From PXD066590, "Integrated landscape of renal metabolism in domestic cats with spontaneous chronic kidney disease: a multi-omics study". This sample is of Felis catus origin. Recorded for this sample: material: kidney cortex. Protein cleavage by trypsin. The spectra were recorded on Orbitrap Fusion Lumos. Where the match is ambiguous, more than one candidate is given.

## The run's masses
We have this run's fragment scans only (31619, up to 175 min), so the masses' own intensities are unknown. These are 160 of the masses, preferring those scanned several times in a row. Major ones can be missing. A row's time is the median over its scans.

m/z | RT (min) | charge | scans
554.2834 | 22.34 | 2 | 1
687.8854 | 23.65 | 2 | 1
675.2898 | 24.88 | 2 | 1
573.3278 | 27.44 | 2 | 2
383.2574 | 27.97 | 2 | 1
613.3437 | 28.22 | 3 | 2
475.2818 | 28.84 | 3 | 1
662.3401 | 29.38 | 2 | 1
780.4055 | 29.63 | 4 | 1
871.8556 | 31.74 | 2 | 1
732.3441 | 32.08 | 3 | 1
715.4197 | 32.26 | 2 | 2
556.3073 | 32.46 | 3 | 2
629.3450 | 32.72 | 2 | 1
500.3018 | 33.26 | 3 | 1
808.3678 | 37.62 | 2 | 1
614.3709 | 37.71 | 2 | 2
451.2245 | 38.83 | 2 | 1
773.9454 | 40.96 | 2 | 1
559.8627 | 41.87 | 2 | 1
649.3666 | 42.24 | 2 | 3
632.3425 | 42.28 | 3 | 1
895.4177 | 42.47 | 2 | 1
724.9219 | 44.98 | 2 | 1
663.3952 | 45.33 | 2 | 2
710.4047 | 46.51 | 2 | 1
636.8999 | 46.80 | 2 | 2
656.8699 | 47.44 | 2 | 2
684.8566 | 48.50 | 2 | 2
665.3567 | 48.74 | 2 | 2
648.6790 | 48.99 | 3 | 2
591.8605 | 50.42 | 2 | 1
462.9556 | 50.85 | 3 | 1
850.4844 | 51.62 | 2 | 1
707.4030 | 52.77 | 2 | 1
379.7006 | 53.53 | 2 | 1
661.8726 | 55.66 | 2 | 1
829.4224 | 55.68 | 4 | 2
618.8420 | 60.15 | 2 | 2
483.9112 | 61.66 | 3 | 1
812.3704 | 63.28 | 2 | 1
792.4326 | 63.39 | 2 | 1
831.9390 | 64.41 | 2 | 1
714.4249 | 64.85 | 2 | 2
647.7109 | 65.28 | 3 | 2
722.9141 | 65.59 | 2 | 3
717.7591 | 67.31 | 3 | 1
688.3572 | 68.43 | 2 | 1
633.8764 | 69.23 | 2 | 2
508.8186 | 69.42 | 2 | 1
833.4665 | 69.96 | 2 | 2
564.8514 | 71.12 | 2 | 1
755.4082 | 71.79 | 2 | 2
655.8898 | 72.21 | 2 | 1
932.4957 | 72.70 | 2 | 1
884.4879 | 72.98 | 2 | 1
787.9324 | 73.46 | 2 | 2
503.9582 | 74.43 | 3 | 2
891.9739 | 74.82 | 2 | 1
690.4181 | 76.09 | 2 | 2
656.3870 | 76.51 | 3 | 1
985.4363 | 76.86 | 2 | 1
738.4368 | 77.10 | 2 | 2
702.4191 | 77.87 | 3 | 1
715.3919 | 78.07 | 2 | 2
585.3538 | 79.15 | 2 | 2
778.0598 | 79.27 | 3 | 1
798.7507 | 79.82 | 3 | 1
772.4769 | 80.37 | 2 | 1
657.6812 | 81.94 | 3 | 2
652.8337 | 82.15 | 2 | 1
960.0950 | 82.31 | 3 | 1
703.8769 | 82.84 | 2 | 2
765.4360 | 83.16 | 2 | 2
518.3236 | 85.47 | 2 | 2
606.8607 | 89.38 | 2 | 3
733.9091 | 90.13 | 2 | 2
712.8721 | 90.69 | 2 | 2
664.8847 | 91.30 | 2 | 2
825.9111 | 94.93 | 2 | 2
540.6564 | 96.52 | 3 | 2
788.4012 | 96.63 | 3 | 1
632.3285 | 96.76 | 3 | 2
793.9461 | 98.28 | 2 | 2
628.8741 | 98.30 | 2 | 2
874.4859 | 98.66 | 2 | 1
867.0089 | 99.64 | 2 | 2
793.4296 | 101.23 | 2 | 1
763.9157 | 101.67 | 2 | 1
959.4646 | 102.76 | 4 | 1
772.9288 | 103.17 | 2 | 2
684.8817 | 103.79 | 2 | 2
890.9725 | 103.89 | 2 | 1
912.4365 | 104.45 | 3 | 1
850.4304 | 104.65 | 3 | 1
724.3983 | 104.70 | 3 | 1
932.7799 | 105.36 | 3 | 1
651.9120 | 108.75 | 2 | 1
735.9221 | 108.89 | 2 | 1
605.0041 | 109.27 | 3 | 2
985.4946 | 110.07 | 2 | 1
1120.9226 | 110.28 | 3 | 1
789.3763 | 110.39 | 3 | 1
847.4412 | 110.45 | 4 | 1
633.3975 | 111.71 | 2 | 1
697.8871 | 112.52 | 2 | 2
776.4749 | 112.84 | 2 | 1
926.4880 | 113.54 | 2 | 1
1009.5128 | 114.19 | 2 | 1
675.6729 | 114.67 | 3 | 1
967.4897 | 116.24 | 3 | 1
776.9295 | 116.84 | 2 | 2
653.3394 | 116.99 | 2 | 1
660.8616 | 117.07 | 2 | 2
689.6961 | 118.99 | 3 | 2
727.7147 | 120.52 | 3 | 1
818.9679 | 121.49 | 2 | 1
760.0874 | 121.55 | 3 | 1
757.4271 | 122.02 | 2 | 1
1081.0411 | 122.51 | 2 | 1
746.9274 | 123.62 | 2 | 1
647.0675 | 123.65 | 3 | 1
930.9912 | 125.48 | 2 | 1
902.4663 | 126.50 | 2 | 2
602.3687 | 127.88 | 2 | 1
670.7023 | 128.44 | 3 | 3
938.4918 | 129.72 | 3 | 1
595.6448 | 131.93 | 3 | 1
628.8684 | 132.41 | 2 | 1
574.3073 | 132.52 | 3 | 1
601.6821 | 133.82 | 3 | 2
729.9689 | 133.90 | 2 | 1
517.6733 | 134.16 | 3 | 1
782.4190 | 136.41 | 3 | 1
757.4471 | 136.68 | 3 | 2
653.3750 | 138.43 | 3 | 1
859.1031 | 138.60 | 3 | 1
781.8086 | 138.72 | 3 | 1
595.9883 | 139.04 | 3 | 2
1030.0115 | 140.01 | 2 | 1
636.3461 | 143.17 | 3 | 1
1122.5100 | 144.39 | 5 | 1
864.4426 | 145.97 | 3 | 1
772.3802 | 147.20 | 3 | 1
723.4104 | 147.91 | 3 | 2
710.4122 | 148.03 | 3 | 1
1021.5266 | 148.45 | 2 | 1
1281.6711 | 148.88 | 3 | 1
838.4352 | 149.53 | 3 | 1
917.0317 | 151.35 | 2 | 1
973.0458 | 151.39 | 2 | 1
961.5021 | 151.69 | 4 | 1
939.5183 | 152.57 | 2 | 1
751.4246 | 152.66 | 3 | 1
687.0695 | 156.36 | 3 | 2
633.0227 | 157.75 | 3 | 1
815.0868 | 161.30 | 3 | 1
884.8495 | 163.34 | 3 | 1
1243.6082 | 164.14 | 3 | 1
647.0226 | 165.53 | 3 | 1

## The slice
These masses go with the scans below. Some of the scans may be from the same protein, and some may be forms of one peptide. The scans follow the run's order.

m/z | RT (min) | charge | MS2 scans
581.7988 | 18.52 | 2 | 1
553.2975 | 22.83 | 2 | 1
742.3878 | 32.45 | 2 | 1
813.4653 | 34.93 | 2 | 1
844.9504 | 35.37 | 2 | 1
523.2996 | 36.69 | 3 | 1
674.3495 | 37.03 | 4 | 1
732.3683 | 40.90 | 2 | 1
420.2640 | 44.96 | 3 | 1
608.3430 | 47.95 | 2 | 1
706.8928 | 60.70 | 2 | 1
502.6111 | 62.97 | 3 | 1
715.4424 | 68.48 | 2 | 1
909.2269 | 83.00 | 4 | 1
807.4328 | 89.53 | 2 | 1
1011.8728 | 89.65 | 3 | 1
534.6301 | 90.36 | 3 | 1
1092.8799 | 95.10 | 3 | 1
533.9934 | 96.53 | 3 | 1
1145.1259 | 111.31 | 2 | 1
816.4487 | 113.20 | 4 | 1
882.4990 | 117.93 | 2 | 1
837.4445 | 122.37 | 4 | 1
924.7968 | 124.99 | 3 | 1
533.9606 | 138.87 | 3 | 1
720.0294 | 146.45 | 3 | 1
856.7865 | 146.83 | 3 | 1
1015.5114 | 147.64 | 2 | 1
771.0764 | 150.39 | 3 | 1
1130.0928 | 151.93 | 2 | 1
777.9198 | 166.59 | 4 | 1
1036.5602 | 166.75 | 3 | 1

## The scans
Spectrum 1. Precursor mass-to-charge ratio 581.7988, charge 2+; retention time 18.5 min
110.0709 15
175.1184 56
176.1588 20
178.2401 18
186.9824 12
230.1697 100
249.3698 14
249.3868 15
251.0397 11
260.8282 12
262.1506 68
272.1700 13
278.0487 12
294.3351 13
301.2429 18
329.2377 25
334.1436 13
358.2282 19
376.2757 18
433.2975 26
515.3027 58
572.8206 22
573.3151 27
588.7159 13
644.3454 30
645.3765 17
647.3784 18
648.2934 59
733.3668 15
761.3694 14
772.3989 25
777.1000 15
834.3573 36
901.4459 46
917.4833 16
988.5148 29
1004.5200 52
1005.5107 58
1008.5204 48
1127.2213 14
Assigned peaks:
175.1184 y1
230.1697 intact tag
262.1506 y2
301.2429 a1
329.2377 b1
515.3027 b3
644.3454 b4
648.2934 y5
772.3989 b5
834.3573 y7
901.4459 b6
Candidate peptides: {"[+229.1629]-VADEQESR": 0.99}
Source protein: C4a anaphylatoxin (A0ABI7YU38)

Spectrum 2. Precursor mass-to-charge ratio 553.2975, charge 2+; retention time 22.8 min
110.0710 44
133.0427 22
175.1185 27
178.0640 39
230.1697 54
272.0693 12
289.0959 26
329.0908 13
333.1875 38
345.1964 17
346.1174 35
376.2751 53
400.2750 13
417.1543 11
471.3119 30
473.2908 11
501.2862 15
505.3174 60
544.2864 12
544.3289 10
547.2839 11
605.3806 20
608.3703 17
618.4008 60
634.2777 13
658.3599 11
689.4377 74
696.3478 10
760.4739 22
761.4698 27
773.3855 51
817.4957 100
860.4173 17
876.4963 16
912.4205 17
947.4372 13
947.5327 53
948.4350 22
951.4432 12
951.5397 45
Assigned peaks:
133.0427 a1
230.1697 intact tag
272.0693 b2-NH3
289.0959 b2
329.0908 b3-NH3
346.1174 b3
376.2751 y1
417.1543 b4
505.3174 y2
544.2864 p-H2O^2+
618.4008 y3
689.4377 y4
760.4739 y5
817.4957 y6
Candidate peptides: {"C[+57.0215]QGAALEK[+229.1629]": 0.99}
Source protein: Malate dehydrogenase, cytoplasmic (MDH1, Q7YRU4)

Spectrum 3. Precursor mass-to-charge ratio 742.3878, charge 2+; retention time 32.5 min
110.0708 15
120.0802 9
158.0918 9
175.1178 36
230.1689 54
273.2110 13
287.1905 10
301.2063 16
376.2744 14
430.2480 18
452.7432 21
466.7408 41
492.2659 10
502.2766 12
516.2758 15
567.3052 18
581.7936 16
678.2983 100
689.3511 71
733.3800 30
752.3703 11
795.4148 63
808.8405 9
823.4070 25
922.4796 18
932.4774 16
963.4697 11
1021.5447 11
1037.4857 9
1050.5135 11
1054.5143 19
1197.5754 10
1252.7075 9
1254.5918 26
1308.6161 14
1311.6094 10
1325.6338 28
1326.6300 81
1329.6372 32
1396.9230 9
Assigned peaks: no assignments
Candidate peptides: unknown

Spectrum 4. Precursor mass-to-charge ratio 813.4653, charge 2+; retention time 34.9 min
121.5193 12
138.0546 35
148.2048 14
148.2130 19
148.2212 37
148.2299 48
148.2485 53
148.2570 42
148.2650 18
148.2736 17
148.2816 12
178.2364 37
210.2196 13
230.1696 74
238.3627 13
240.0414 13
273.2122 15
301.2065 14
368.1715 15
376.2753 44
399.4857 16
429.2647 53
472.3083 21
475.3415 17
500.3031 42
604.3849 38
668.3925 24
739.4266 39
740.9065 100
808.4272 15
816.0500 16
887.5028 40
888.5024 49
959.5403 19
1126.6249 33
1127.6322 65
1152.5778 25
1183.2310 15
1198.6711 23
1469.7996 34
Assigned peaks:
230.1696 intact tag
273.2122 a1
301.2065 b1
376.2753 y1
429.2647 b2
472.3083 a3
475.3415 y2
500.3031 b3
604.3849 y3
668.3925 b5
739.4266 b6
887.5028 y6
1126.6249 y9
Candidate peptides: {"[+229.1629]-AQAPAAPADEVK[+229.1629]": 0.99}
Source protein: Brain abundant membrane attached signal protein 1 (BASP1, A0ABI7YMM6)

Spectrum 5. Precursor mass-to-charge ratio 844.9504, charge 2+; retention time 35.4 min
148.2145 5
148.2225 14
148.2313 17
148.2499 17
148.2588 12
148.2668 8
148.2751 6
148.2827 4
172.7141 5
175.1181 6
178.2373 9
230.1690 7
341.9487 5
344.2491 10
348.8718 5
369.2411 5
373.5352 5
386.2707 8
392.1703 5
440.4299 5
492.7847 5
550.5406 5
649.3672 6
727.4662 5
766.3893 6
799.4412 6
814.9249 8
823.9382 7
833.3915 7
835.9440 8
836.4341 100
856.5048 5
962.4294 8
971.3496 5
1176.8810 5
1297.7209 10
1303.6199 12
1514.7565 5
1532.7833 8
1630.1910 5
Assigned peaks:
175.1181 y1
230.1690 intact tag
386.2707 b1
392.1703 y3
492.7847 b6^2+
649.3672 b9^2+
727.4662 b4
833.3915 y7
835.9440 p-H2O^2+
836.4341 p-NH3^2+
856.5048 b5
962.4294 y8
1297.7209 b9
1303.6199 y11
1514.7565 b11
Candidate peptides: {"[+229.1629]-RLVEEQLAEC[+57.0215]GR": 0.99}
Source protein: Plasmalemma vesicle associated protein (PLVAP, A0ABI8A7S7)

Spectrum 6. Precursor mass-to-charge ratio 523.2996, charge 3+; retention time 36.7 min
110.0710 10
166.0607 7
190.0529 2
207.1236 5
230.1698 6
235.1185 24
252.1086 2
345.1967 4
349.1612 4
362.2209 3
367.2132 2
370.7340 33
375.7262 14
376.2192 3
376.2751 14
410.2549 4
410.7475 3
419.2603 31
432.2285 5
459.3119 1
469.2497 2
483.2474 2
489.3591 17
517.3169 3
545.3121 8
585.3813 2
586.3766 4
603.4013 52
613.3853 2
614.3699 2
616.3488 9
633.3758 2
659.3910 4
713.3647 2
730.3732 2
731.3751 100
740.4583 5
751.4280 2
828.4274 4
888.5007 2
Assigned peaks:
110.0710 immonium H
207.1236 int PH-CO
230.1698 intact tag
235.1185 int PH
252.1086 int HN
345.1967 b1
349.1612 int PHN
362.2209 y4-NH3^2+
370.7340 y4^2+
376.2751 y1
410.7475 y5-NH3^2+
419.2603 y5^2+
432.2285 b2
483.2474 b7^2+
489.3591 y2
517.3169 a3
545.3121 b3
586.3766 y3-NH3
603.4013 y3
616.3488 b4
713.3647 b5-H2O
731.3751 b5
740.4583 y4
828.4274 b6
Candidate peptides: {"[+229.1629]-DSIADPHNLK[+229.1629]": 0.99}
Source protein: Fumarylacetoacetase-like C-terminal domain-containing protein (FAHD2A, A0ABI7Y0I2)

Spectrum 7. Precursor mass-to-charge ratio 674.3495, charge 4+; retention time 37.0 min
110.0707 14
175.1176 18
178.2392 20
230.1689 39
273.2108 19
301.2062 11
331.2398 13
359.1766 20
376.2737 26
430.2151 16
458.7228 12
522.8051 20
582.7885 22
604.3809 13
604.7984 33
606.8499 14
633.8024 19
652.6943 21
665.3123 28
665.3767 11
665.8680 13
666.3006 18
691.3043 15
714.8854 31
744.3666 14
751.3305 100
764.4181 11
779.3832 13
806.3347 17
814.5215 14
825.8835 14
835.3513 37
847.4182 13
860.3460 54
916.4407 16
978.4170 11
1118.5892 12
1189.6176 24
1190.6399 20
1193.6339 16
Assigned peaks:
175.1176 y1
230.1689 intact tag
522.8051 b6^2+
606.8499 b8^2+
633.8024 y11^2+
714.8854 b10^2+
764.4181 b11^2+
825.8835 y15^2+
Candidate peptides: {"[+229.1629]-K[+229.1629]GSPESPATDVFGSTEEGERR": 0.90}
Source protein: PCI domain-containing protein (PSMD12, A0ABI8A307)

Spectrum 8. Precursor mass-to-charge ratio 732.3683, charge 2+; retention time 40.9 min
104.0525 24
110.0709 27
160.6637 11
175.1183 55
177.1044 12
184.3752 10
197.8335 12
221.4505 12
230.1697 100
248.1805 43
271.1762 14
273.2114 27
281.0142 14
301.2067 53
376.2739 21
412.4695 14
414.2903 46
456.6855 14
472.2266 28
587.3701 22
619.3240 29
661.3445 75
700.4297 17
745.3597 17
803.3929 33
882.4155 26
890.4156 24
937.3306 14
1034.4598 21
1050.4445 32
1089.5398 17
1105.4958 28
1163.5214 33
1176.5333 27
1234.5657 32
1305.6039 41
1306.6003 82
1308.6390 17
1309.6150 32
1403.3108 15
Assigned peaks:
175.1183 y1
230.1697 intact tag
271.1762 y2-NH3
273.2114 a1
301.2067 b1
414.2903 b2
661.3445 y6
803.3929 b6
890.4156 y9
1034.4598 b8
1050.4445 y10
1105.4958 b9
1163.5214 y11
1176.5333 b10
Candidate peptides: {"[+229.1629]-ALC[+57.0215]GGDC[+57.0215]AAALR": 0.99}
Source protein: Family with sequence similarity 98 member C (IFRD2, A0ABI8AH23)

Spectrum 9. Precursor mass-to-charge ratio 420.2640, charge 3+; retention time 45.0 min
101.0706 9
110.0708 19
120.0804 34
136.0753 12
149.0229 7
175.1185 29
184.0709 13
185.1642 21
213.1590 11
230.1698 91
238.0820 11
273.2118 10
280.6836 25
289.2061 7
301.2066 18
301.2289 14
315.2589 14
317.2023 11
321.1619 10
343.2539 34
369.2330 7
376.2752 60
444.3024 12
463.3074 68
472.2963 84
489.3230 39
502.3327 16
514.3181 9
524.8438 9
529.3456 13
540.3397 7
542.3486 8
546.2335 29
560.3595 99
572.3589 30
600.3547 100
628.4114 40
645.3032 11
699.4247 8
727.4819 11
Assigned peaks:
101.0706 immonium Q
230.1698 intact tag
280.6836 y3^2+
315.2589 a1
343.2539 b1
376.2752 y1
444.3024 a2
463.3074 y2
472.2963 b2
542.3486 y3-H2O
560.3595 y3
572.3589 a3
600.3547 b3
699.4247 b4
Candidate peptides: {"[+229.1629]-LEQVPSK[+229.1629]": 0.95}
Source protein: Poly [ADP-ribose] polymerase (PARP1, A0ABI7WKR3)

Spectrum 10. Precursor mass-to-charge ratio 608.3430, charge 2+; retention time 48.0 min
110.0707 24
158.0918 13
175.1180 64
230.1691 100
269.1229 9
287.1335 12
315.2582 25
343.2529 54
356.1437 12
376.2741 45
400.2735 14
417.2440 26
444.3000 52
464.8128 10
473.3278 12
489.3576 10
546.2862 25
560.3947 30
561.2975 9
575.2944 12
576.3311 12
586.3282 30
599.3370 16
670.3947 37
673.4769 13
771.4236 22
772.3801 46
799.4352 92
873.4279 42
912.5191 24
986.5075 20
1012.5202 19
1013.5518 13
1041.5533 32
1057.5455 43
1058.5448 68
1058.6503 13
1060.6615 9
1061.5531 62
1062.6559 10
Assigned peaks:
158.0918 y1-NH3
175.1180 y1
230.1691 intact tag
287.1335 y2-NH3
315.2582 a1
343.2529 b1
356.1437 int PEE
417.2440 y3
444.3000 b2
546.2862 y4
599.3370 p-H2O^2+
670.3947 b4
772.3801 y6
799.4352 b5
873.4279 y7
912.5191 b6
1041.5533 b7
Candidate peptides: {"[+229.1629]-LTPEEIER": 0.99}
Source protein: 78 kDa glucose-regulated protein (HSPA5, A0ABI7ZXH2)

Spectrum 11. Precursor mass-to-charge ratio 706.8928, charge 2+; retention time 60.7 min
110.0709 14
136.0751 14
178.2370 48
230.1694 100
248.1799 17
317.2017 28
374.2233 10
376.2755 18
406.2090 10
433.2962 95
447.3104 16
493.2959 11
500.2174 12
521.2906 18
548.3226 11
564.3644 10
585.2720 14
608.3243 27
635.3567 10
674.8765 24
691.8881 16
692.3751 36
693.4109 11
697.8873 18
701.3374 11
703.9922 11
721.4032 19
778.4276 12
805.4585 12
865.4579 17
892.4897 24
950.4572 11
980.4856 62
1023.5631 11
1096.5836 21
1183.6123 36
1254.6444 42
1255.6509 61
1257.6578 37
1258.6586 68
Assigned peaks:
230.1694 intact tag
317.2017 b1
374.2233 b2
376.2755 y1
433.2962 y2
493.2959 a3
521.2906 b3
548.3226 y3
608.3243 b4
635.3567 y4
692.3751 y5
693.4109 a5
697.8873 p-H2O^2+
721.4032 b5
778.4276 b6
805.4585 y6
865.4579 b7
892.4897 y7
980.4856 b8
1096.5836 y9
Candidate peptides: {"[+229.1629]-SGFSLGSDGK[+229.1629]": 0.99}
Source protein: EGF-like domain-containing protein (LRP1, A0ABI7YCZ1)

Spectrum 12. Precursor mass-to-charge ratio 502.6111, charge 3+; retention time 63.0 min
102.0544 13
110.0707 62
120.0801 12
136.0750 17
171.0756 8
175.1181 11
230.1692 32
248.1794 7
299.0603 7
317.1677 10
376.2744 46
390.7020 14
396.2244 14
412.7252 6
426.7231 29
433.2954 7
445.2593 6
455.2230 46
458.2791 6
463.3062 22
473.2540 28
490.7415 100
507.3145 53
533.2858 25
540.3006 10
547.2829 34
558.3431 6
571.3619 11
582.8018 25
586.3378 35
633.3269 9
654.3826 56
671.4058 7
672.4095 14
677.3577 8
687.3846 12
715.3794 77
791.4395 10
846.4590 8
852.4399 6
Assigned peaks:
102.0544 immonium E
110.0707 immonium H
120.0801 immonium F
230.1692 intact tag
376.2744 y1
396.2244 y4^2+
426.7231 b6^2+
445.2593 a3
473.2540 b3
507.3145 y2
558.3431 a4
586.3378 b4
654.3826 y3
687.3846 a5
715.3794 b5
791.4395 y4
852.4399 b6
Candidate peptides: {"[+229.1629]-DGAIEHFMK[+229.1629]": 0.99}
Source protein: Poly [ADP-ribose] polymerase (PARP1, A0ABI7WKR3)

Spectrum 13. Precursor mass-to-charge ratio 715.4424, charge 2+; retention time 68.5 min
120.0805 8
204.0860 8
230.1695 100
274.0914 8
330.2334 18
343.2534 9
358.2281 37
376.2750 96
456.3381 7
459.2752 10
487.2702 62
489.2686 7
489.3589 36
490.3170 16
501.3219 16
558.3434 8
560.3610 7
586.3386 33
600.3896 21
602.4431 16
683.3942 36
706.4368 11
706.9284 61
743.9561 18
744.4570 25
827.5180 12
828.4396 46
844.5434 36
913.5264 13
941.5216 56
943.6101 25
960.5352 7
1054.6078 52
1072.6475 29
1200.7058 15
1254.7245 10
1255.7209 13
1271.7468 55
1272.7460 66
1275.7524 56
Assigned peaks:
230.1695 intact tag
330.2334 a1
358.2281 b1
376.2750 y1
459.2752 a2
487.2702 b2
489.3589 y2
558.3434 a3
586.3386 b3
602.4431 y3
706.4368 p-H2O^2+
706.9284 p-NH3^2+
827.5180 y5-NH3
828.4396 b5
844.5434 y5
913.5264 a6
941.5216 b6
943.6101 y6
1054.6078 b7
1072.6475 y7
Candidate peptides: {"[+229.1629]-QEVQNLIK[+229.1629]": 0.99}
Source protein: Amidohydrolase-related domain-containing protein (DPYSL3, A0ABI7Z0G8)

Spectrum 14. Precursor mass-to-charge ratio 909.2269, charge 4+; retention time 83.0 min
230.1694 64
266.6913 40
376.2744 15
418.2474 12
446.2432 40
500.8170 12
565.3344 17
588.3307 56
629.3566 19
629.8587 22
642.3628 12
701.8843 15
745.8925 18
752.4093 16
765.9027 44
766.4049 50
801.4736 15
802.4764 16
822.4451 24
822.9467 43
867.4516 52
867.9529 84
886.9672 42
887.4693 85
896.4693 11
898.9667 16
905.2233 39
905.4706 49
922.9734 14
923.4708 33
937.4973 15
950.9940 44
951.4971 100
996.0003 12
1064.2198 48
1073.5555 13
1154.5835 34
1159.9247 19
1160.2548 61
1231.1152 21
Assigned peaks:
230.1694 intact tag
266.6913 y2^2+
376.2744 y1
418.2474 a2
446.2432 b2
588.3307 y9^2+
629.3566 b7^2+
629.8587 b7^2+ isotope
642.3628 b4
765.9027 b10^2+
766.4049 b10^2+ isotope
801.4736 y5
822.4451 b11^2+
822.9467 b11^2+ isotope
867.4516 y14^2+
867.9529 y14^2+ isotope
886.9672 b12^2+
887.4693 b12^2+ isotope
922.9734 y15-NH3^2+
950.9940 b13^2+
996.0003 y16^2+
Candidate peptides: {"[+229.1629]-SEPVK[+229.1629]EEGSELEQPFAQDTSSVGPDRK[+229.1629]": 0.90}
Source protein: Scaffold attachment factor B2 (SAFB2, A0ABI7ZP83)

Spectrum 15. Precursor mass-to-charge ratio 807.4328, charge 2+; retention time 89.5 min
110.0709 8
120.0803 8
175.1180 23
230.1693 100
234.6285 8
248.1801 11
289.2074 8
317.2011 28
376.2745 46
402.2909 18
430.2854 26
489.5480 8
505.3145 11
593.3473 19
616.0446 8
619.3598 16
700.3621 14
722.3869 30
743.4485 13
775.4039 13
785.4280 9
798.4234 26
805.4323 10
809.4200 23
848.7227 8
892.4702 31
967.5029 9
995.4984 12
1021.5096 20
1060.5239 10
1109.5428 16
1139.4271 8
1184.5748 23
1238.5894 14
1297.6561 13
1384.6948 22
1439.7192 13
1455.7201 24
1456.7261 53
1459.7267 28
Assigned peaks:
230.1693 intact tag
289.2074 a1
317.2011 b1
376.2745 y1
402.2909 a2
430.2854 b2
505.3145 y2
593.3473 b3
619.3598 y3
722.3869 b4
798.4234 p-H2O^2+
805.4323 y4
809.4200 b5
892.4702 y5
967.5029 a6
995.4984 b6
1021.5096 y6
1109.5428 b7
1184.5748 y7
1238.5894 b8
1297.6561 y8
Candidate peptides: {"[+229.1629]-SLYESWNEK[+229.1629]": 0.99}
Source protein: Folate hydrolase 1 (FOLH1, A0ABI7Y0K5)

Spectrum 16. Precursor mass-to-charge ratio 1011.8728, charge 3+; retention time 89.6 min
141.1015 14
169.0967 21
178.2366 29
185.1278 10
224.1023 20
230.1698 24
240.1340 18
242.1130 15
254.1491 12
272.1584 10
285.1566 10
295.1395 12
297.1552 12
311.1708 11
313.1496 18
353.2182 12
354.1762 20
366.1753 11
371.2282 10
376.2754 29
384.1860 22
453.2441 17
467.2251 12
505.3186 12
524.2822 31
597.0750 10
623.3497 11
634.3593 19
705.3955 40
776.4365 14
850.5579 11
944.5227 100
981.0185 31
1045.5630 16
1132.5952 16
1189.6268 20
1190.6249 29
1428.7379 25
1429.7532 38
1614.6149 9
Assigned peaks:
141.1015 int PA-CO
169.0967 int PA
185.1278 b2
224.1023 int PGS-H2O
230.1698 intact tag
240.1340 int AAP
242.1130 int PGS
254.1491 b3-H2O
272.1584 b3
285.1566 int GGAV
297.1552 int AAPG
311.1708 int AAPA
313.1496 int APGS
353.2182 b4-H2O
354.1762 int PAGGA
371.2282 b4
376.2754 y1
384.1860 int PGSAA
453.2441 int PAGGAV
505.3186 y2
634.3593 y3
705.3955 y4
776.4365 y5
944.5227 y7
1045.5630 y8
1132.5952 y9
1189.6268 y10
1190.6249 y10 isotope
1428.7379 y13
1429.7532 y13 isotope
Candidate peptides: {"LASVPAGGAVAVSAAPGSAAPAAGSTPAAAEEK[+229.1629]": 0.90}
Source protein: Large ribosomal subunit protein P2 (RPLP2, A0ABI7W5G5)

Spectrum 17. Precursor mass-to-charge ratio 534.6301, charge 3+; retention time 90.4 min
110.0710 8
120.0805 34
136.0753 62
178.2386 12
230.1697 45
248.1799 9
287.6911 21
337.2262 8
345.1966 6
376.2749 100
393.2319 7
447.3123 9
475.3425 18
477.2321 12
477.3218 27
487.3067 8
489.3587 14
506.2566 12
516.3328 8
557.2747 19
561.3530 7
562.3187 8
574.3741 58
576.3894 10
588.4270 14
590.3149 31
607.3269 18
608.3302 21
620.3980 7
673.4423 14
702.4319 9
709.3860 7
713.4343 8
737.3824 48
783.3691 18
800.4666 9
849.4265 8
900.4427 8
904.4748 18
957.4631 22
Assigned peaks:
120.0805 immonium F
136.0753 immonium Y
230.1697 intact tag
287.6911 y3^2+
376.2749 y1
477.2321 b2
477.3218 y2
562.3187 a3
574.3741 y3
590.3149 b3
702.4319 y5
709.3860 a4
737.3824 b4
900.4427 b5
957.4631 b6
Candidate peptides: {"[+229.1629]-C[+57.0215]SIFYGAPTK[+229.1629]": 0.99}
Source protein: C4a anaphylatoxin (A0ABI7YU38)

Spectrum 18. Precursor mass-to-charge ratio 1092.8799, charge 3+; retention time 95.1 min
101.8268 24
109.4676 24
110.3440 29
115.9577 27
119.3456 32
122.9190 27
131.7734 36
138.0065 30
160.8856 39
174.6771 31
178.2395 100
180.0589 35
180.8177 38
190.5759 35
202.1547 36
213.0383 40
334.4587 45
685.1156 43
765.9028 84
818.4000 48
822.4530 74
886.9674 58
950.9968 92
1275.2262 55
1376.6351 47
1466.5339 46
Relative to scan 14, the neutral mass is about 357.26 Da lighter. Shared peaks include that scan's b10^2+, b11^2+, b12^2+ and b13^2+.
Assigned peaks:
765.9028 b10^2+
818.4000 y8
822.4530 b11^2+
886.9674 b12^2+
950.9968 b13^2+
1376.6351 y13
Candidate peptides: {"[+229.1629]-SEPVK[+229.1629]EEGSELEQPFAQDTSSVGPDR": 0.60}
Source protein: Scaffold attachment factor B2 (SAFB2, A0ABI7ZP83), if the peptide is right

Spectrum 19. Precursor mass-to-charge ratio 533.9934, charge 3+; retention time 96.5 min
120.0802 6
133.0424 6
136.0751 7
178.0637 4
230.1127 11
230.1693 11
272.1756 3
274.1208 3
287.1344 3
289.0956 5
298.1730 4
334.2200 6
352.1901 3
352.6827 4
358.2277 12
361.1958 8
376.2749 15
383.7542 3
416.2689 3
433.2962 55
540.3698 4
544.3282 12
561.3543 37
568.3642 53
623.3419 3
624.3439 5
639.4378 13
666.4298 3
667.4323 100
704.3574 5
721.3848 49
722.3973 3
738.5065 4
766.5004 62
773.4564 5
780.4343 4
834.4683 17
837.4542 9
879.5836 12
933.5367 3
Assigned peaks:
133.0424 immonium C(cam)
230.1693 intact tag
274.1208 int IC[+57.0215]
289.0956 int C[+57.0215]Q
352.6827 y4-NH3^2+
358.2277 b2
361.1958 y4^2+
376.2749 y1
416.2689 y2-NH3
433.2962 y2
540.3698 a4
544.3282 y3-NH3
561.3543 y3
568.3642 b4
639.4378 a5
667.4323 b5
704.3574 y4-NH3
721.3848 y4
738.5065 a6
766.5004 b6
834.4683 y5
879.5836 b7
933.5367 y6
Candidate peptides: {"[+229.1629]-GAPLVVIC[+57.0215]QGK[+229.1629]": 0.99}
Source protein: Amidohydrolase-related domain-containing protein (DPYSL3, A0ABI7Z0G8)

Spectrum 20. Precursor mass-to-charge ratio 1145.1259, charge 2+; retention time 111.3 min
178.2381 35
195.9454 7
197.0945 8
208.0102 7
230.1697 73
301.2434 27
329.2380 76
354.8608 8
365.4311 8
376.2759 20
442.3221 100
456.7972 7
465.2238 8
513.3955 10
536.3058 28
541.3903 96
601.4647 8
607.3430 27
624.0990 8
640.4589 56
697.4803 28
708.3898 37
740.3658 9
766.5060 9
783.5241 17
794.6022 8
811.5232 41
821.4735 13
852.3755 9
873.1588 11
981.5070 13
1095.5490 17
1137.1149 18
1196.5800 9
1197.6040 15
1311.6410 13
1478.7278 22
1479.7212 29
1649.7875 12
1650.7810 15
Assigned peaks:
230.1697 intact tag
301.2434 a1
329.2380 b1
376.2759 y1
442.3221 b2
513.3955 a3
536.3058 y2
541.3903 b3
607.3430 y3
640.4589 b4
697.4803 b5
708.3898 y4
783.5241 a6
811.5232 b6
821.4735 y5
981.5070 y6
1095.5490 y7
1478.7278 y11
1479.7212 y11 isotope
1649.7875 y13
1650.7810 y13 isotope
Candidate peptides: {"[+229.1629]-VIVVGNPANTNC[+57.0215]LTAC[+57.0215]K[+229.1629]": 0.99}
Source protein: Malate dehydrogenase, cytoplasmic (MDH1, Q7YRU4)

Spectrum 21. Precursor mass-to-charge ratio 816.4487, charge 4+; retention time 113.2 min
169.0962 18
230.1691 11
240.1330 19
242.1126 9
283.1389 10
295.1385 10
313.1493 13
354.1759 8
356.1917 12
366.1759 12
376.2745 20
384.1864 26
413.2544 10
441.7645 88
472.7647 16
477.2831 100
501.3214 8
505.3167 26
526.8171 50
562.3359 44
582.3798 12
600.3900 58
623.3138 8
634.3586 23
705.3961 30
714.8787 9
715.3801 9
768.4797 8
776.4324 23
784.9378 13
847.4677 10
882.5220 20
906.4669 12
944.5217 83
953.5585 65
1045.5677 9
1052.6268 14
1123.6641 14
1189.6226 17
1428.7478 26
Compared with scan 16, this peptide measures about 229.17 Da heavier. Shared peaks include scan 16's y2, y3, y4, y5, y7, y8, y10 and y13. Shifted by that mass: that scan's b3 to 501.3214, b4 to 600.3900.
Assigned peaks:
169.0962 int PA
230.1691 intact tag
240.1330 int AAP
242.1126 int PGS
283.1389 int PAGG
313.1493 int APGS
354.1759 int PAGGA
376.2745 y1
384.1864 int PGSAA
472.7647 y7^2+
501.3214 b3
505.3167 y2
582.3798 b4-H2O
600.3900 b4
634.3586 y3
705.3961 y4
714.8787 y13^2+
715.3801 y13^2+ isotope
768.4797 b6
776.4324 y5
847.4677 y6
882.5220 b8
906.4669 y18^2+
944.5217 y7
953.5585 b9
1045.5677 y8
1052.6268 b10
1123.6641 b11
1189.6226 y10
1428.7478 y13
Candidate peptides: {"[+229.1629]-LASVPAGGAVAVSAAPGSAAPAAGSTPAAAEEK[+229.1629]": 0.99}
Source protein: Large ribosomal subunit protein P2 (RPLP2, A0ABI7W5G5)

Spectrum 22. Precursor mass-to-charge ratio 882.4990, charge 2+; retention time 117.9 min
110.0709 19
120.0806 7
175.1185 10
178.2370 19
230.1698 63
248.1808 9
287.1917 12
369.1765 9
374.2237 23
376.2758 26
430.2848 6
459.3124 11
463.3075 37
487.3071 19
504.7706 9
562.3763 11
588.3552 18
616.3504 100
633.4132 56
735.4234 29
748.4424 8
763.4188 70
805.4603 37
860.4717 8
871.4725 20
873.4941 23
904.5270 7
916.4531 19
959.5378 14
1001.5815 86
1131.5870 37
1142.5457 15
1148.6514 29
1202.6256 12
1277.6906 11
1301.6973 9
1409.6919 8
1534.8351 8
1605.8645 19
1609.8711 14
Assigned peaks:
120.0806 immonium F
230.1698 intact tag
287.1917 b1
369.1765 int PVGD
374.2237 b2
376.2758 y1
459.3124 a3
463.3075 y2
487.3071 b3
562.3763 y3
588.3552 a4
616.3504 b4
633.4132 y4
735.4234 a5
748.4424 y5
763.4188 b5
805.4603 y6
860.4717 b6
873.4941 p-H2O^2+
904.5270 y7
959.5378 b7
1001.5815 y8
1131.5870 b9
1148.6514 y9
1202.6256 b10
1277.6906 y10
1301.6973 b11
Candidate peptides: {"[+229.1629]-GSLEFPVGDAVSK[+229.1629]": 0.99}
Source protein: C4a anaphylatoxin (A0ABI7YU38)

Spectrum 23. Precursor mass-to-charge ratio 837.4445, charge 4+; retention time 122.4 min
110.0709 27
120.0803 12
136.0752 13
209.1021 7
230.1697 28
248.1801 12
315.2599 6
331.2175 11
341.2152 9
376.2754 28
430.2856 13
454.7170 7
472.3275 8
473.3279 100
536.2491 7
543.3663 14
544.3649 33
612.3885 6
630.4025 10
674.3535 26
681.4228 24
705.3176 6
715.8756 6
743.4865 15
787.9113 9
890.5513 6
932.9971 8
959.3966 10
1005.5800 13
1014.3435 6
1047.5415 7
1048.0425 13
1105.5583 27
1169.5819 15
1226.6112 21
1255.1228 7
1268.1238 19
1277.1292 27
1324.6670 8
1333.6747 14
Assigned peaks:
110.0709 immonium H
120.0803 immonium F
209.1021 int HA
230.1697 intact tag
331.2175 b1
341.2152 y4^2+
376.2754 y1
430.2856 b2
473.3279 y2
543.3663 b3
544.3649 y3
612.3885 b4-H2O
630.4025 b4
681.4228 y4
743.4865 b5
890.5513 b6
932.9971 b12^2+
1005.5800 b7
1048.0425 b14^2+
1105.5583 b15^2+
1169.5819 b16^2+
1226.6112 b17^2+
1268.1238 b18-H2O^2+
1277.1292 b18^2+
1324.6670 b19-H2O^2+
1333.6747 b19^2+
Candidate peptides: {"[+229.1629]-TVLSLFDEEEDK[+229.1629]TEDQNTIHAPK[+229.1629]": 0.99}
Source protein: FAM21/CAPZIP domain-containing protein (LOC101096765, A0ABI7WTT3)

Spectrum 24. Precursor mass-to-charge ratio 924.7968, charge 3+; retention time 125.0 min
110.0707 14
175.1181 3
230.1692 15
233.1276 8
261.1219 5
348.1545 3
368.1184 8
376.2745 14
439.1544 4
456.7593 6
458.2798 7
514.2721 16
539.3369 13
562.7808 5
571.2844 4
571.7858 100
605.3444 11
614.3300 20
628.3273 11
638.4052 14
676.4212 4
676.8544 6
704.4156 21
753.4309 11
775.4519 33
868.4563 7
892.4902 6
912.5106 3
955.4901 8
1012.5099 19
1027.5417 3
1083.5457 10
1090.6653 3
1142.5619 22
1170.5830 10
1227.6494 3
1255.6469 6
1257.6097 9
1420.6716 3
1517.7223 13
Assigned peaks:
110.0707 immonium H
230.1692 intact tag
233.1276 int PY-CO
261.1219 int PY
348.1545 int PYS
368.1184 int HDD
376.2745 y1
439.1544 int AHDD
456.7593 b6^2+
458.2798 b2
514.2721 b7^2+
539.3369 y2
562.7808 b8-H2O^2+
571.7858 b8^2+
605.3444 b3
628.3273 b9^2+
638.4052 y3
676.4212 a4
676.8544 b10^2+
704.4156 b4
753.4309 y4
775.4519 b5
868.4563 y5
912.5106 b6
955.4901 y6
1012.5099 y7
1027.5417 b7
1083.5457 y8
1142.5619 b8
1170.5830 y9
1227.6494 a9
1255.6469 b9
1257.6097 y10
1420.6716 y11
1517.7223 y12
Candidate peptides: {"[+229.1629]-IDFVAHDDIPYSSAGSDDVYK[+229.1629]": 0.99}
Source protein: choline-phosphate cytidylyltransferase (PCYT1B, A0ABI7YDL1)

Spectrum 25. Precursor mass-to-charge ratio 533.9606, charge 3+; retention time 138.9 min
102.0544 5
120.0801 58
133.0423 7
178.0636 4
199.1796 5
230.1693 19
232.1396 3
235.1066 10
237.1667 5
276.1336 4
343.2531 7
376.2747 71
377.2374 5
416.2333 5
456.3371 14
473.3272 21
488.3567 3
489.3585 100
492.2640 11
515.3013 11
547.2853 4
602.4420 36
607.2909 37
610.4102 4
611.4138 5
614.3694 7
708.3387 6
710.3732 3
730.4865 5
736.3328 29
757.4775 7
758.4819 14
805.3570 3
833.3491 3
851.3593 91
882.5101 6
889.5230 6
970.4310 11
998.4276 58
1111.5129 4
Assigned peaks:
102.0544 immonium E
120.0801 immonium F
230.1693 intact tag
376.2747 y1
377.2374 b1
489.3585 y2
492.2640 b2
602.4420 y3
607.2909 b3
708.3387 a4
736.3328 b4
833.3491 b5-H2O
851.3593 b5
970.4310 a6
998.4276 b6
1111.5129 b7
Candidate peptides: {"[+229.1629]-FDDEN[+0.9840]FILK[+229.1629]": 0.99}
Source protein: Peptidyl-prolyl cis-trans isomerase A (PPIA, Q8HXS3)

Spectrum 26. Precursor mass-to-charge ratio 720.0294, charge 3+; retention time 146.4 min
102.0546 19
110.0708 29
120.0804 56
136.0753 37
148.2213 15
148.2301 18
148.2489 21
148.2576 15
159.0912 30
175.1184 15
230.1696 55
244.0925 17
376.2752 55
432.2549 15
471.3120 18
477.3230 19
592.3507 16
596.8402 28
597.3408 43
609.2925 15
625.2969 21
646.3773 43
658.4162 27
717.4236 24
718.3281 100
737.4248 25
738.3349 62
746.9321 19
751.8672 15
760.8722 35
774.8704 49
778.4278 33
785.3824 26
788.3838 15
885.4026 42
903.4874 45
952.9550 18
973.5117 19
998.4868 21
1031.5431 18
Assigned peaks:
102.0546 immonium E
120.0804 immonium F
175.1184 y1
230.1696 intact tag
432.2549 y4
609.2925 b3
717.4236 y7
738.3349 b4
885.4026 b5
903.4874 y9
998.4868 b6
1031.5431 y10
Candidate peptides: {"[+229.1629]-TM[+15.9949]MEFLEQGEATLSVAR": 0.55, "[+229.1629]-TMM[+15.9949]EFLEQGEATLSVAR": 0.40}
Source protein: Fumarylacetoacetase-like C-terminal domain-containing protein (FAHD2A, A0ABI7Y0I2)

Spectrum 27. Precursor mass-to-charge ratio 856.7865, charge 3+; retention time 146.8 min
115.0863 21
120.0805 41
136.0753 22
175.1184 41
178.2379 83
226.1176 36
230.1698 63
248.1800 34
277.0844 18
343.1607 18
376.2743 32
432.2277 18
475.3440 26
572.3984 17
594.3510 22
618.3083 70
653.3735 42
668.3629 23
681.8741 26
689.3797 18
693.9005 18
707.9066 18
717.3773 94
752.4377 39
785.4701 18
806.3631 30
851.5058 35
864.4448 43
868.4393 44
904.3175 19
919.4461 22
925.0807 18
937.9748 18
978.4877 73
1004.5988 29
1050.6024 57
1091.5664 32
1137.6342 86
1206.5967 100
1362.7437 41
Assigned peaks:
120.0805 immonium F
175.1184 y1
226.1176 int PQ
230.1698 intact tag
343.1607 int GGID
432.2277 b2
618.3083 b3
653.3735 y5
681.8741 y13^2+
689.3797 a4
717.3773 b4
752.4377 y6
851.5058 y7
864.4448 b5
978.4877 b7
1050.6024 y10
1091.5664 b8
1137.6342 y11
1206.5967 b9
1362.7437 y13
Candidate peptides: {"[+229.1629]-DSWVFGGIDPQSGAAVVHEIVR": 0.99}
Source protein: Folate hydrolase 1 (FOLH1, A0ABI7Y0K5)

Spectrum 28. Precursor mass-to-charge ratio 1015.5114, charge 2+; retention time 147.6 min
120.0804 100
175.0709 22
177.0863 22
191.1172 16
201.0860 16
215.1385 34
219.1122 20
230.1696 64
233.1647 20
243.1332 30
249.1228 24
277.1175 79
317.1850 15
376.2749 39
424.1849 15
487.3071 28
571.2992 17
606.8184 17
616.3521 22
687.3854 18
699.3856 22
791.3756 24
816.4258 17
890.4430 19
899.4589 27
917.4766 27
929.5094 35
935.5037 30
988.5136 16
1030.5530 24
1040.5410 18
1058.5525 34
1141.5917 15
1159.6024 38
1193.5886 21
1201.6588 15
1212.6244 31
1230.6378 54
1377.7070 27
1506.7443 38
Assigned peaks:
120.0804 immonium F
175.0709 int SS
177.0863 y2
191.1172 int AF-CO
201.0860 int AE
215.1385 a2
219.1122 int AF
230.1696 intact tag
243.1332 b2
249.1228 int FE-CO
277.1175 int FE
424.1849 int FEF
487.3071 int EK[+229.1629]
571.2992 b8-H2O^2+
606.8184 b9-H2O^2+
616.3521 int EEK[+229.1629]
687.3854 int AEEK[+229.1629]
929.5094 b6
1030.5530 a7
1040.5410 b7-H2O
1058.5525 b7
1141.5917 b8-H2O
1159.6024 b8
1212.6244 b9-H2O
1230.6378 b9
1377.7070 b10
1506.7443 b11
Candidate peptides: {"ELAEEK[+229.1629]ETAFEFLSSA": 0.99}
Source protein: Malate dehydrogenase, cytoplasmic (MDH1, Q7YRU4)

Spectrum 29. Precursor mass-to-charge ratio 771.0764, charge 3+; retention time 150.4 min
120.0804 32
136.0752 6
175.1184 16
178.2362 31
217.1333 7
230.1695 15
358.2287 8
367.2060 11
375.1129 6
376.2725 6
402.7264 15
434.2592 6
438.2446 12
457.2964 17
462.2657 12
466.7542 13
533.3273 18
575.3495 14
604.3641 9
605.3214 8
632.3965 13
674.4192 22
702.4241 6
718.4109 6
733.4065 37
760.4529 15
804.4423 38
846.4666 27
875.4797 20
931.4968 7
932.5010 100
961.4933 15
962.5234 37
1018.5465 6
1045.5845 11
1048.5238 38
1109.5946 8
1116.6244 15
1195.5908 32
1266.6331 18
Assigned peaks:
120.0804 immonium F
175.1184 y1
230.1695 intact tag
358.2287 b1
375.1129 int SDGD
457.2964 b2
462.2657 y4
575.3495 y5
604.3641 b3
674.4192 y6
733.4065 b4
804.4423 b5
846.4666 y8
875.4797 b6
932.5010 b7
961.4933 y9
1045.5845 b8
1048.5238 y10
1116.6244 b9
1195.5908 y11
1266.6331 y12
Candidate peptides: {"[+229.1629]-QVFEAAGLAFSDGDVLTSVR": 0.99}
Source protein: C4a anaphylatoxin (A0ABI7YU38)

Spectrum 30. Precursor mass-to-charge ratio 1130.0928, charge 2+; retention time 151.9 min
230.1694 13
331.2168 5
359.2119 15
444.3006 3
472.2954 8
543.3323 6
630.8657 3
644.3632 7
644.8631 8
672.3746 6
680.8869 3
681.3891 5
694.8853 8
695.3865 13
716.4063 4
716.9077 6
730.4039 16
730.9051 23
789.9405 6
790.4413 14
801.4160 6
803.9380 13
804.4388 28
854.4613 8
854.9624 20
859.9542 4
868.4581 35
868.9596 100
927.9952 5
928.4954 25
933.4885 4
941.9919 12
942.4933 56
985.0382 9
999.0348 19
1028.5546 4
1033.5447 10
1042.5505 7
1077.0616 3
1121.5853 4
Assigned peaks:
230.1694 intact tag
331.2168 a1
359.2119 b1
444.3006 a2
472.2954 b2
543.3323 b3
672.3746 b4
694.8853 b8^2+
695.3865 b8^2+ isotope
730.4039 b9^2+
730.9051 b9^2+ isotope
801.4160 b5
803.9380 b10^2+
868.4581 b11^2+
941.9919 b12^2+
1033.5447 b14-NH3^2+
1077.0616 b15-NH3^2+
1121.5853 p-NH3^2+
Candidate peptides: {"[+229.1629]-ELAEEK[+229.1629]ETAFEFLSSA": 0.99}
Source protein: Malate dehydrogenase, cytoplasmic (MDH1, Q7YRU4)

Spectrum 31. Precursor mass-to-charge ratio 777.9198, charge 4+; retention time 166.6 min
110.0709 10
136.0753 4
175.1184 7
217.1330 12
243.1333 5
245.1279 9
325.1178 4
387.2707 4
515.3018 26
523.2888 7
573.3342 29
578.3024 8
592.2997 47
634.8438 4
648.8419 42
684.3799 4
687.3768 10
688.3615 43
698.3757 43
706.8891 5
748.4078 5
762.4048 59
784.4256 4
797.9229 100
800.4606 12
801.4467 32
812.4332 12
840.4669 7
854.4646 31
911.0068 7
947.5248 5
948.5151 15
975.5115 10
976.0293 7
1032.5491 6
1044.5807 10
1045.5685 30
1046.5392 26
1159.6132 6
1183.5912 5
Assigned peaks:
110.0709 immonium H
136.0753 immonium Y
175.1184 y1
217.1330 int PF-CO
243.1333 int IE
245.1279 int PF
387.2707 y3
515.3018 b3
523.2888 y9^2+
573.3342 y5
592.2997 b9^2+
648.8419 b10^2+
688.3615 y6
698.3757 b11^2+
762.4048 b12^2+
784.4256 y7-NH3
797.9229 b13^2+
801.4467 y7
812.4332 b6
854.4646 b14^2+
911.0068 b15^2+
948.5151 y8
1032.5491 b17^2+
1045.5685 y9
1046.5392 b8
1159.6132 y10
1183.5912 b9
Candidate peptides: {"[+229.1629]-LGDPAEYAHLVQAIIENPFIN[+0.9840]GEVIR": 0.98}
Source protein: Ketoreductase domain-containing protein (HSD17B10, A0ABI7W894)

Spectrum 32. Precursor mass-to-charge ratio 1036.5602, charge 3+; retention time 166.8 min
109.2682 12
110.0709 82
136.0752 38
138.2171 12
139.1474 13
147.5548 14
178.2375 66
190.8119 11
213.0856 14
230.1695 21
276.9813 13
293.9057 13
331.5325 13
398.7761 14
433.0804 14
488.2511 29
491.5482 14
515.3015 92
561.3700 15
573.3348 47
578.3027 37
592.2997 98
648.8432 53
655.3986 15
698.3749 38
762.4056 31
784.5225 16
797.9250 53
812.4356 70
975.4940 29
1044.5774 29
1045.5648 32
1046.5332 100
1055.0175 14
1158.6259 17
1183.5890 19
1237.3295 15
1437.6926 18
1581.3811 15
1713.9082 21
Against scan 31, the neutral mass is about 0.99 Da lighter. Shared peaks include scan 31's b8, b9, b9^2+, b10^2+, b11^2+, b12^2+, b13^2+ and y5. Shifted by that mass: that scan's y9 to 1044.5774, y10 to 1158.6259.
Assigned peaks:
110.0709 immonium H
136.0752 immonium Y
213.0856 int DP
230.1695 intact tag
515.3015 b3
573.3348 y5
592.2997 b9^2+
648.8432 b10^2+
698.3749 b11^2+
762.4056 b12^2+
797.9250 b13^2+
812.4356 b6
975.4940 b7
1044.5774 y9
1046.5332 b8
1158.6259 y10
1183.5890 b9
Candidate peptides: {"[+229.1629]-LGDPAEYAHLVQAIIENPFINGEVIR": 0.90}
Source protein: Ketoreductase domain-containing protein (HSD17B10, A0ABI7W894)

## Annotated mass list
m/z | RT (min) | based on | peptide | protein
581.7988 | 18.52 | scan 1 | [+229.1629]-VADEQESR | C4a anaphylatoxin (A0ABI7YU38)
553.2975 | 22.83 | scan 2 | C[+57.0215]QGAALEK[+229.1629] | MDH1
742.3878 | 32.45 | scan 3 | unlabelled | -
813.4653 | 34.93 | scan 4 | [+229.1629]-AQAPAAPADEVK[+229.1629] | BASP1
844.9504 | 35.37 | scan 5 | [+229.1629]-RLVEEQLAEC[+57.0215]GR | PLVAP
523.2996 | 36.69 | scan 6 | [+229.1629]-DSIADPHNLK[+229.1629] | FAHD2A
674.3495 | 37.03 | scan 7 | [+229.1629]-K[+229.1629]GSPESPATDVFGSTEEGERR | PSMD12
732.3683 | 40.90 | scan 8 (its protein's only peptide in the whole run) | [+229.1629]-ALC[+57.0215]GGDC[+57.0215]AAALR | IFRD2 (rests on one peptide)
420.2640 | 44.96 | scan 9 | [+229.1629]-LEQVPSK[+229.1629] | PARP1
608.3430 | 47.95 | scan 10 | [+229.1629]-LTPEEIER | HSPA5
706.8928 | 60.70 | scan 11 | [+229.1629]-SGFSLGSDGK[+229.1629] | LRP1
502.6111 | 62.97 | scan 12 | [+229.1629]-DGAIEHFMK[+229.1629] | PARP1
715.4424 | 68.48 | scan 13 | [+229.1629]-QEVQNLIK[+229.1629] | DPYSL3
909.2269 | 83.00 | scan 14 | [+229.1629]-SEPVK[+229.1629]EEGSELEQPFAQDTSSVGPDRK[+229.1629] | SAFB2
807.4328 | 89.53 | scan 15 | [+229.1629]-SLYESWNEK[+229.1629] | FOLH1
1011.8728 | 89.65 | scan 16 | LASVPAGGAVAVSAAPGSAAPAAGSTPAAAEEK[+229.1629] | RPLP2
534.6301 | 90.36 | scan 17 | [+229.1629]-C[+57.0215]SIFYGAPTK[+229.1629] | C4a anaphylatoxin (A0ABI7YU38)
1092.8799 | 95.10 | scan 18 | [+229.1629]-SEPVK[+229.1629]EEGSELEQPFAQDTSSVGPDR (uncertain) | SAFB2, if the peptide is right
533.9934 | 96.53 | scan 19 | [+229.1629]-GAPLVVIC[+57.0215]QGK[+229.1629] | DPYSL3
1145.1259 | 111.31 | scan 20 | [+229.1629]-VIVVGNPANTNC[+57.0215]LTAC[+57.0215]K[+229.1629] | MDH1
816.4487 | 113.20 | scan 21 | [+229.1629]-LASVPAGGAVAVSAAPGSAAPAAGSTPAAAEEK[+229.1629] | RPLP2
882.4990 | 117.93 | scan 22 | [+229.1629]-GSLEFPVGDAVSK[+229.1629] | C4a anaphylatoxin (A0ABI7YU38)
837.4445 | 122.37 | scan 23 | [+229.1629]-TVLSLFDEEEDK[+229.1629]TEDQNTIHAPK[+229.1629] | FAM21/CAPZIP domain-containing protein (A0ABI7WTT3)
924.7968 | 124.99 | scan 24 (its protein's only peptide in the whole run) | [+229.1629]-IDFVAHDDIPYSSAGSDDVYK[+229.1629] | PCYT1B (rests on one peptide)
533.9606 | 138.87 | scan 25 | [+229.1629]-FDDEN[+0.9840]FILK[+229.1629] | PPIA
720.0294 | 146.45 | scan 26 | [+229.1629]-TM[+15.9949]MEFLEQGEATLSVAR (site uncertain) | FAHD2A
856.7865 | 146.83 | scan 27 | [+229.1629]-DSWVFGGIDPQSGAAVVHEIVR | FOLH1
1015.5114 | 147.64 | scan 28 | ELAEEK[+229.1629]ETAFEFLSSA | MDH1
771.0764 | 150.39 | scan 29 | [+229.1629]-QVFEAAGLAFSDGDVLTSVR | C4a anaphylatoxin (A0ABI7YU38)
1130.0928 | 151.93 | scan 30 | [+229.1629]-ELAEEK[+229.1629]ETAFEFLSSA | MDH1
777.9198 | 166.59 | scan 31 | [+229.1629]-LGDPAEYAHLVQAIIENPFIN[+0.9840]GEVIR | HSD17B10
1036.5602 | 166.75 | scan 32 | [+229.1629]-LGDPAEYAHLVQAIIENPFINGEVIR | HSD17B10

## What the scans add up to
- Scans 1, 17, 22 and 29: 4 peptides of C4a anaphylatoxin (A0ABI7YU38). These scans cover residues 749-768, 1021-1033, 1562-1569 and 1670-1679 of its 1848 residues.
- Scans 2, 20, 28 and 30: 3 peptides of Malate dehydrogenase, cytoplasmic (MDH1, Q7YRU4). These scans cover residues 111-118, 126-142 and 319-334 of its 334 residues.
- Scans 6 and 26: 2 peptides of Fumarylacetoacetase-like C-terminal domain-containing protein (FAHD2A, A0ABI7Y0I2). These scans cover residues 69-85 and 229-238 of its 318 residues.
- Scans 9 and 12: 2 peptides of Poly [ADP-ribose] polymerase (PARP1, A0ABI7WKR3). These scans cover residues 813-828 of its 1226 residues.
- Scans 13 and 19: 2 peptides of Amidohydrolase-related domain-containing protein (DPYSL3, A0ABI7Z0G8). These scans cover residues 267-274 and 558-568 of its 687 residues.
- Scans 15 and 27: 2 peptides of Folate hydrolase 1 (FOLH1, A0ABI7Y0K5). These scans cover residues 380-401 and 493-501 of its 751 residues.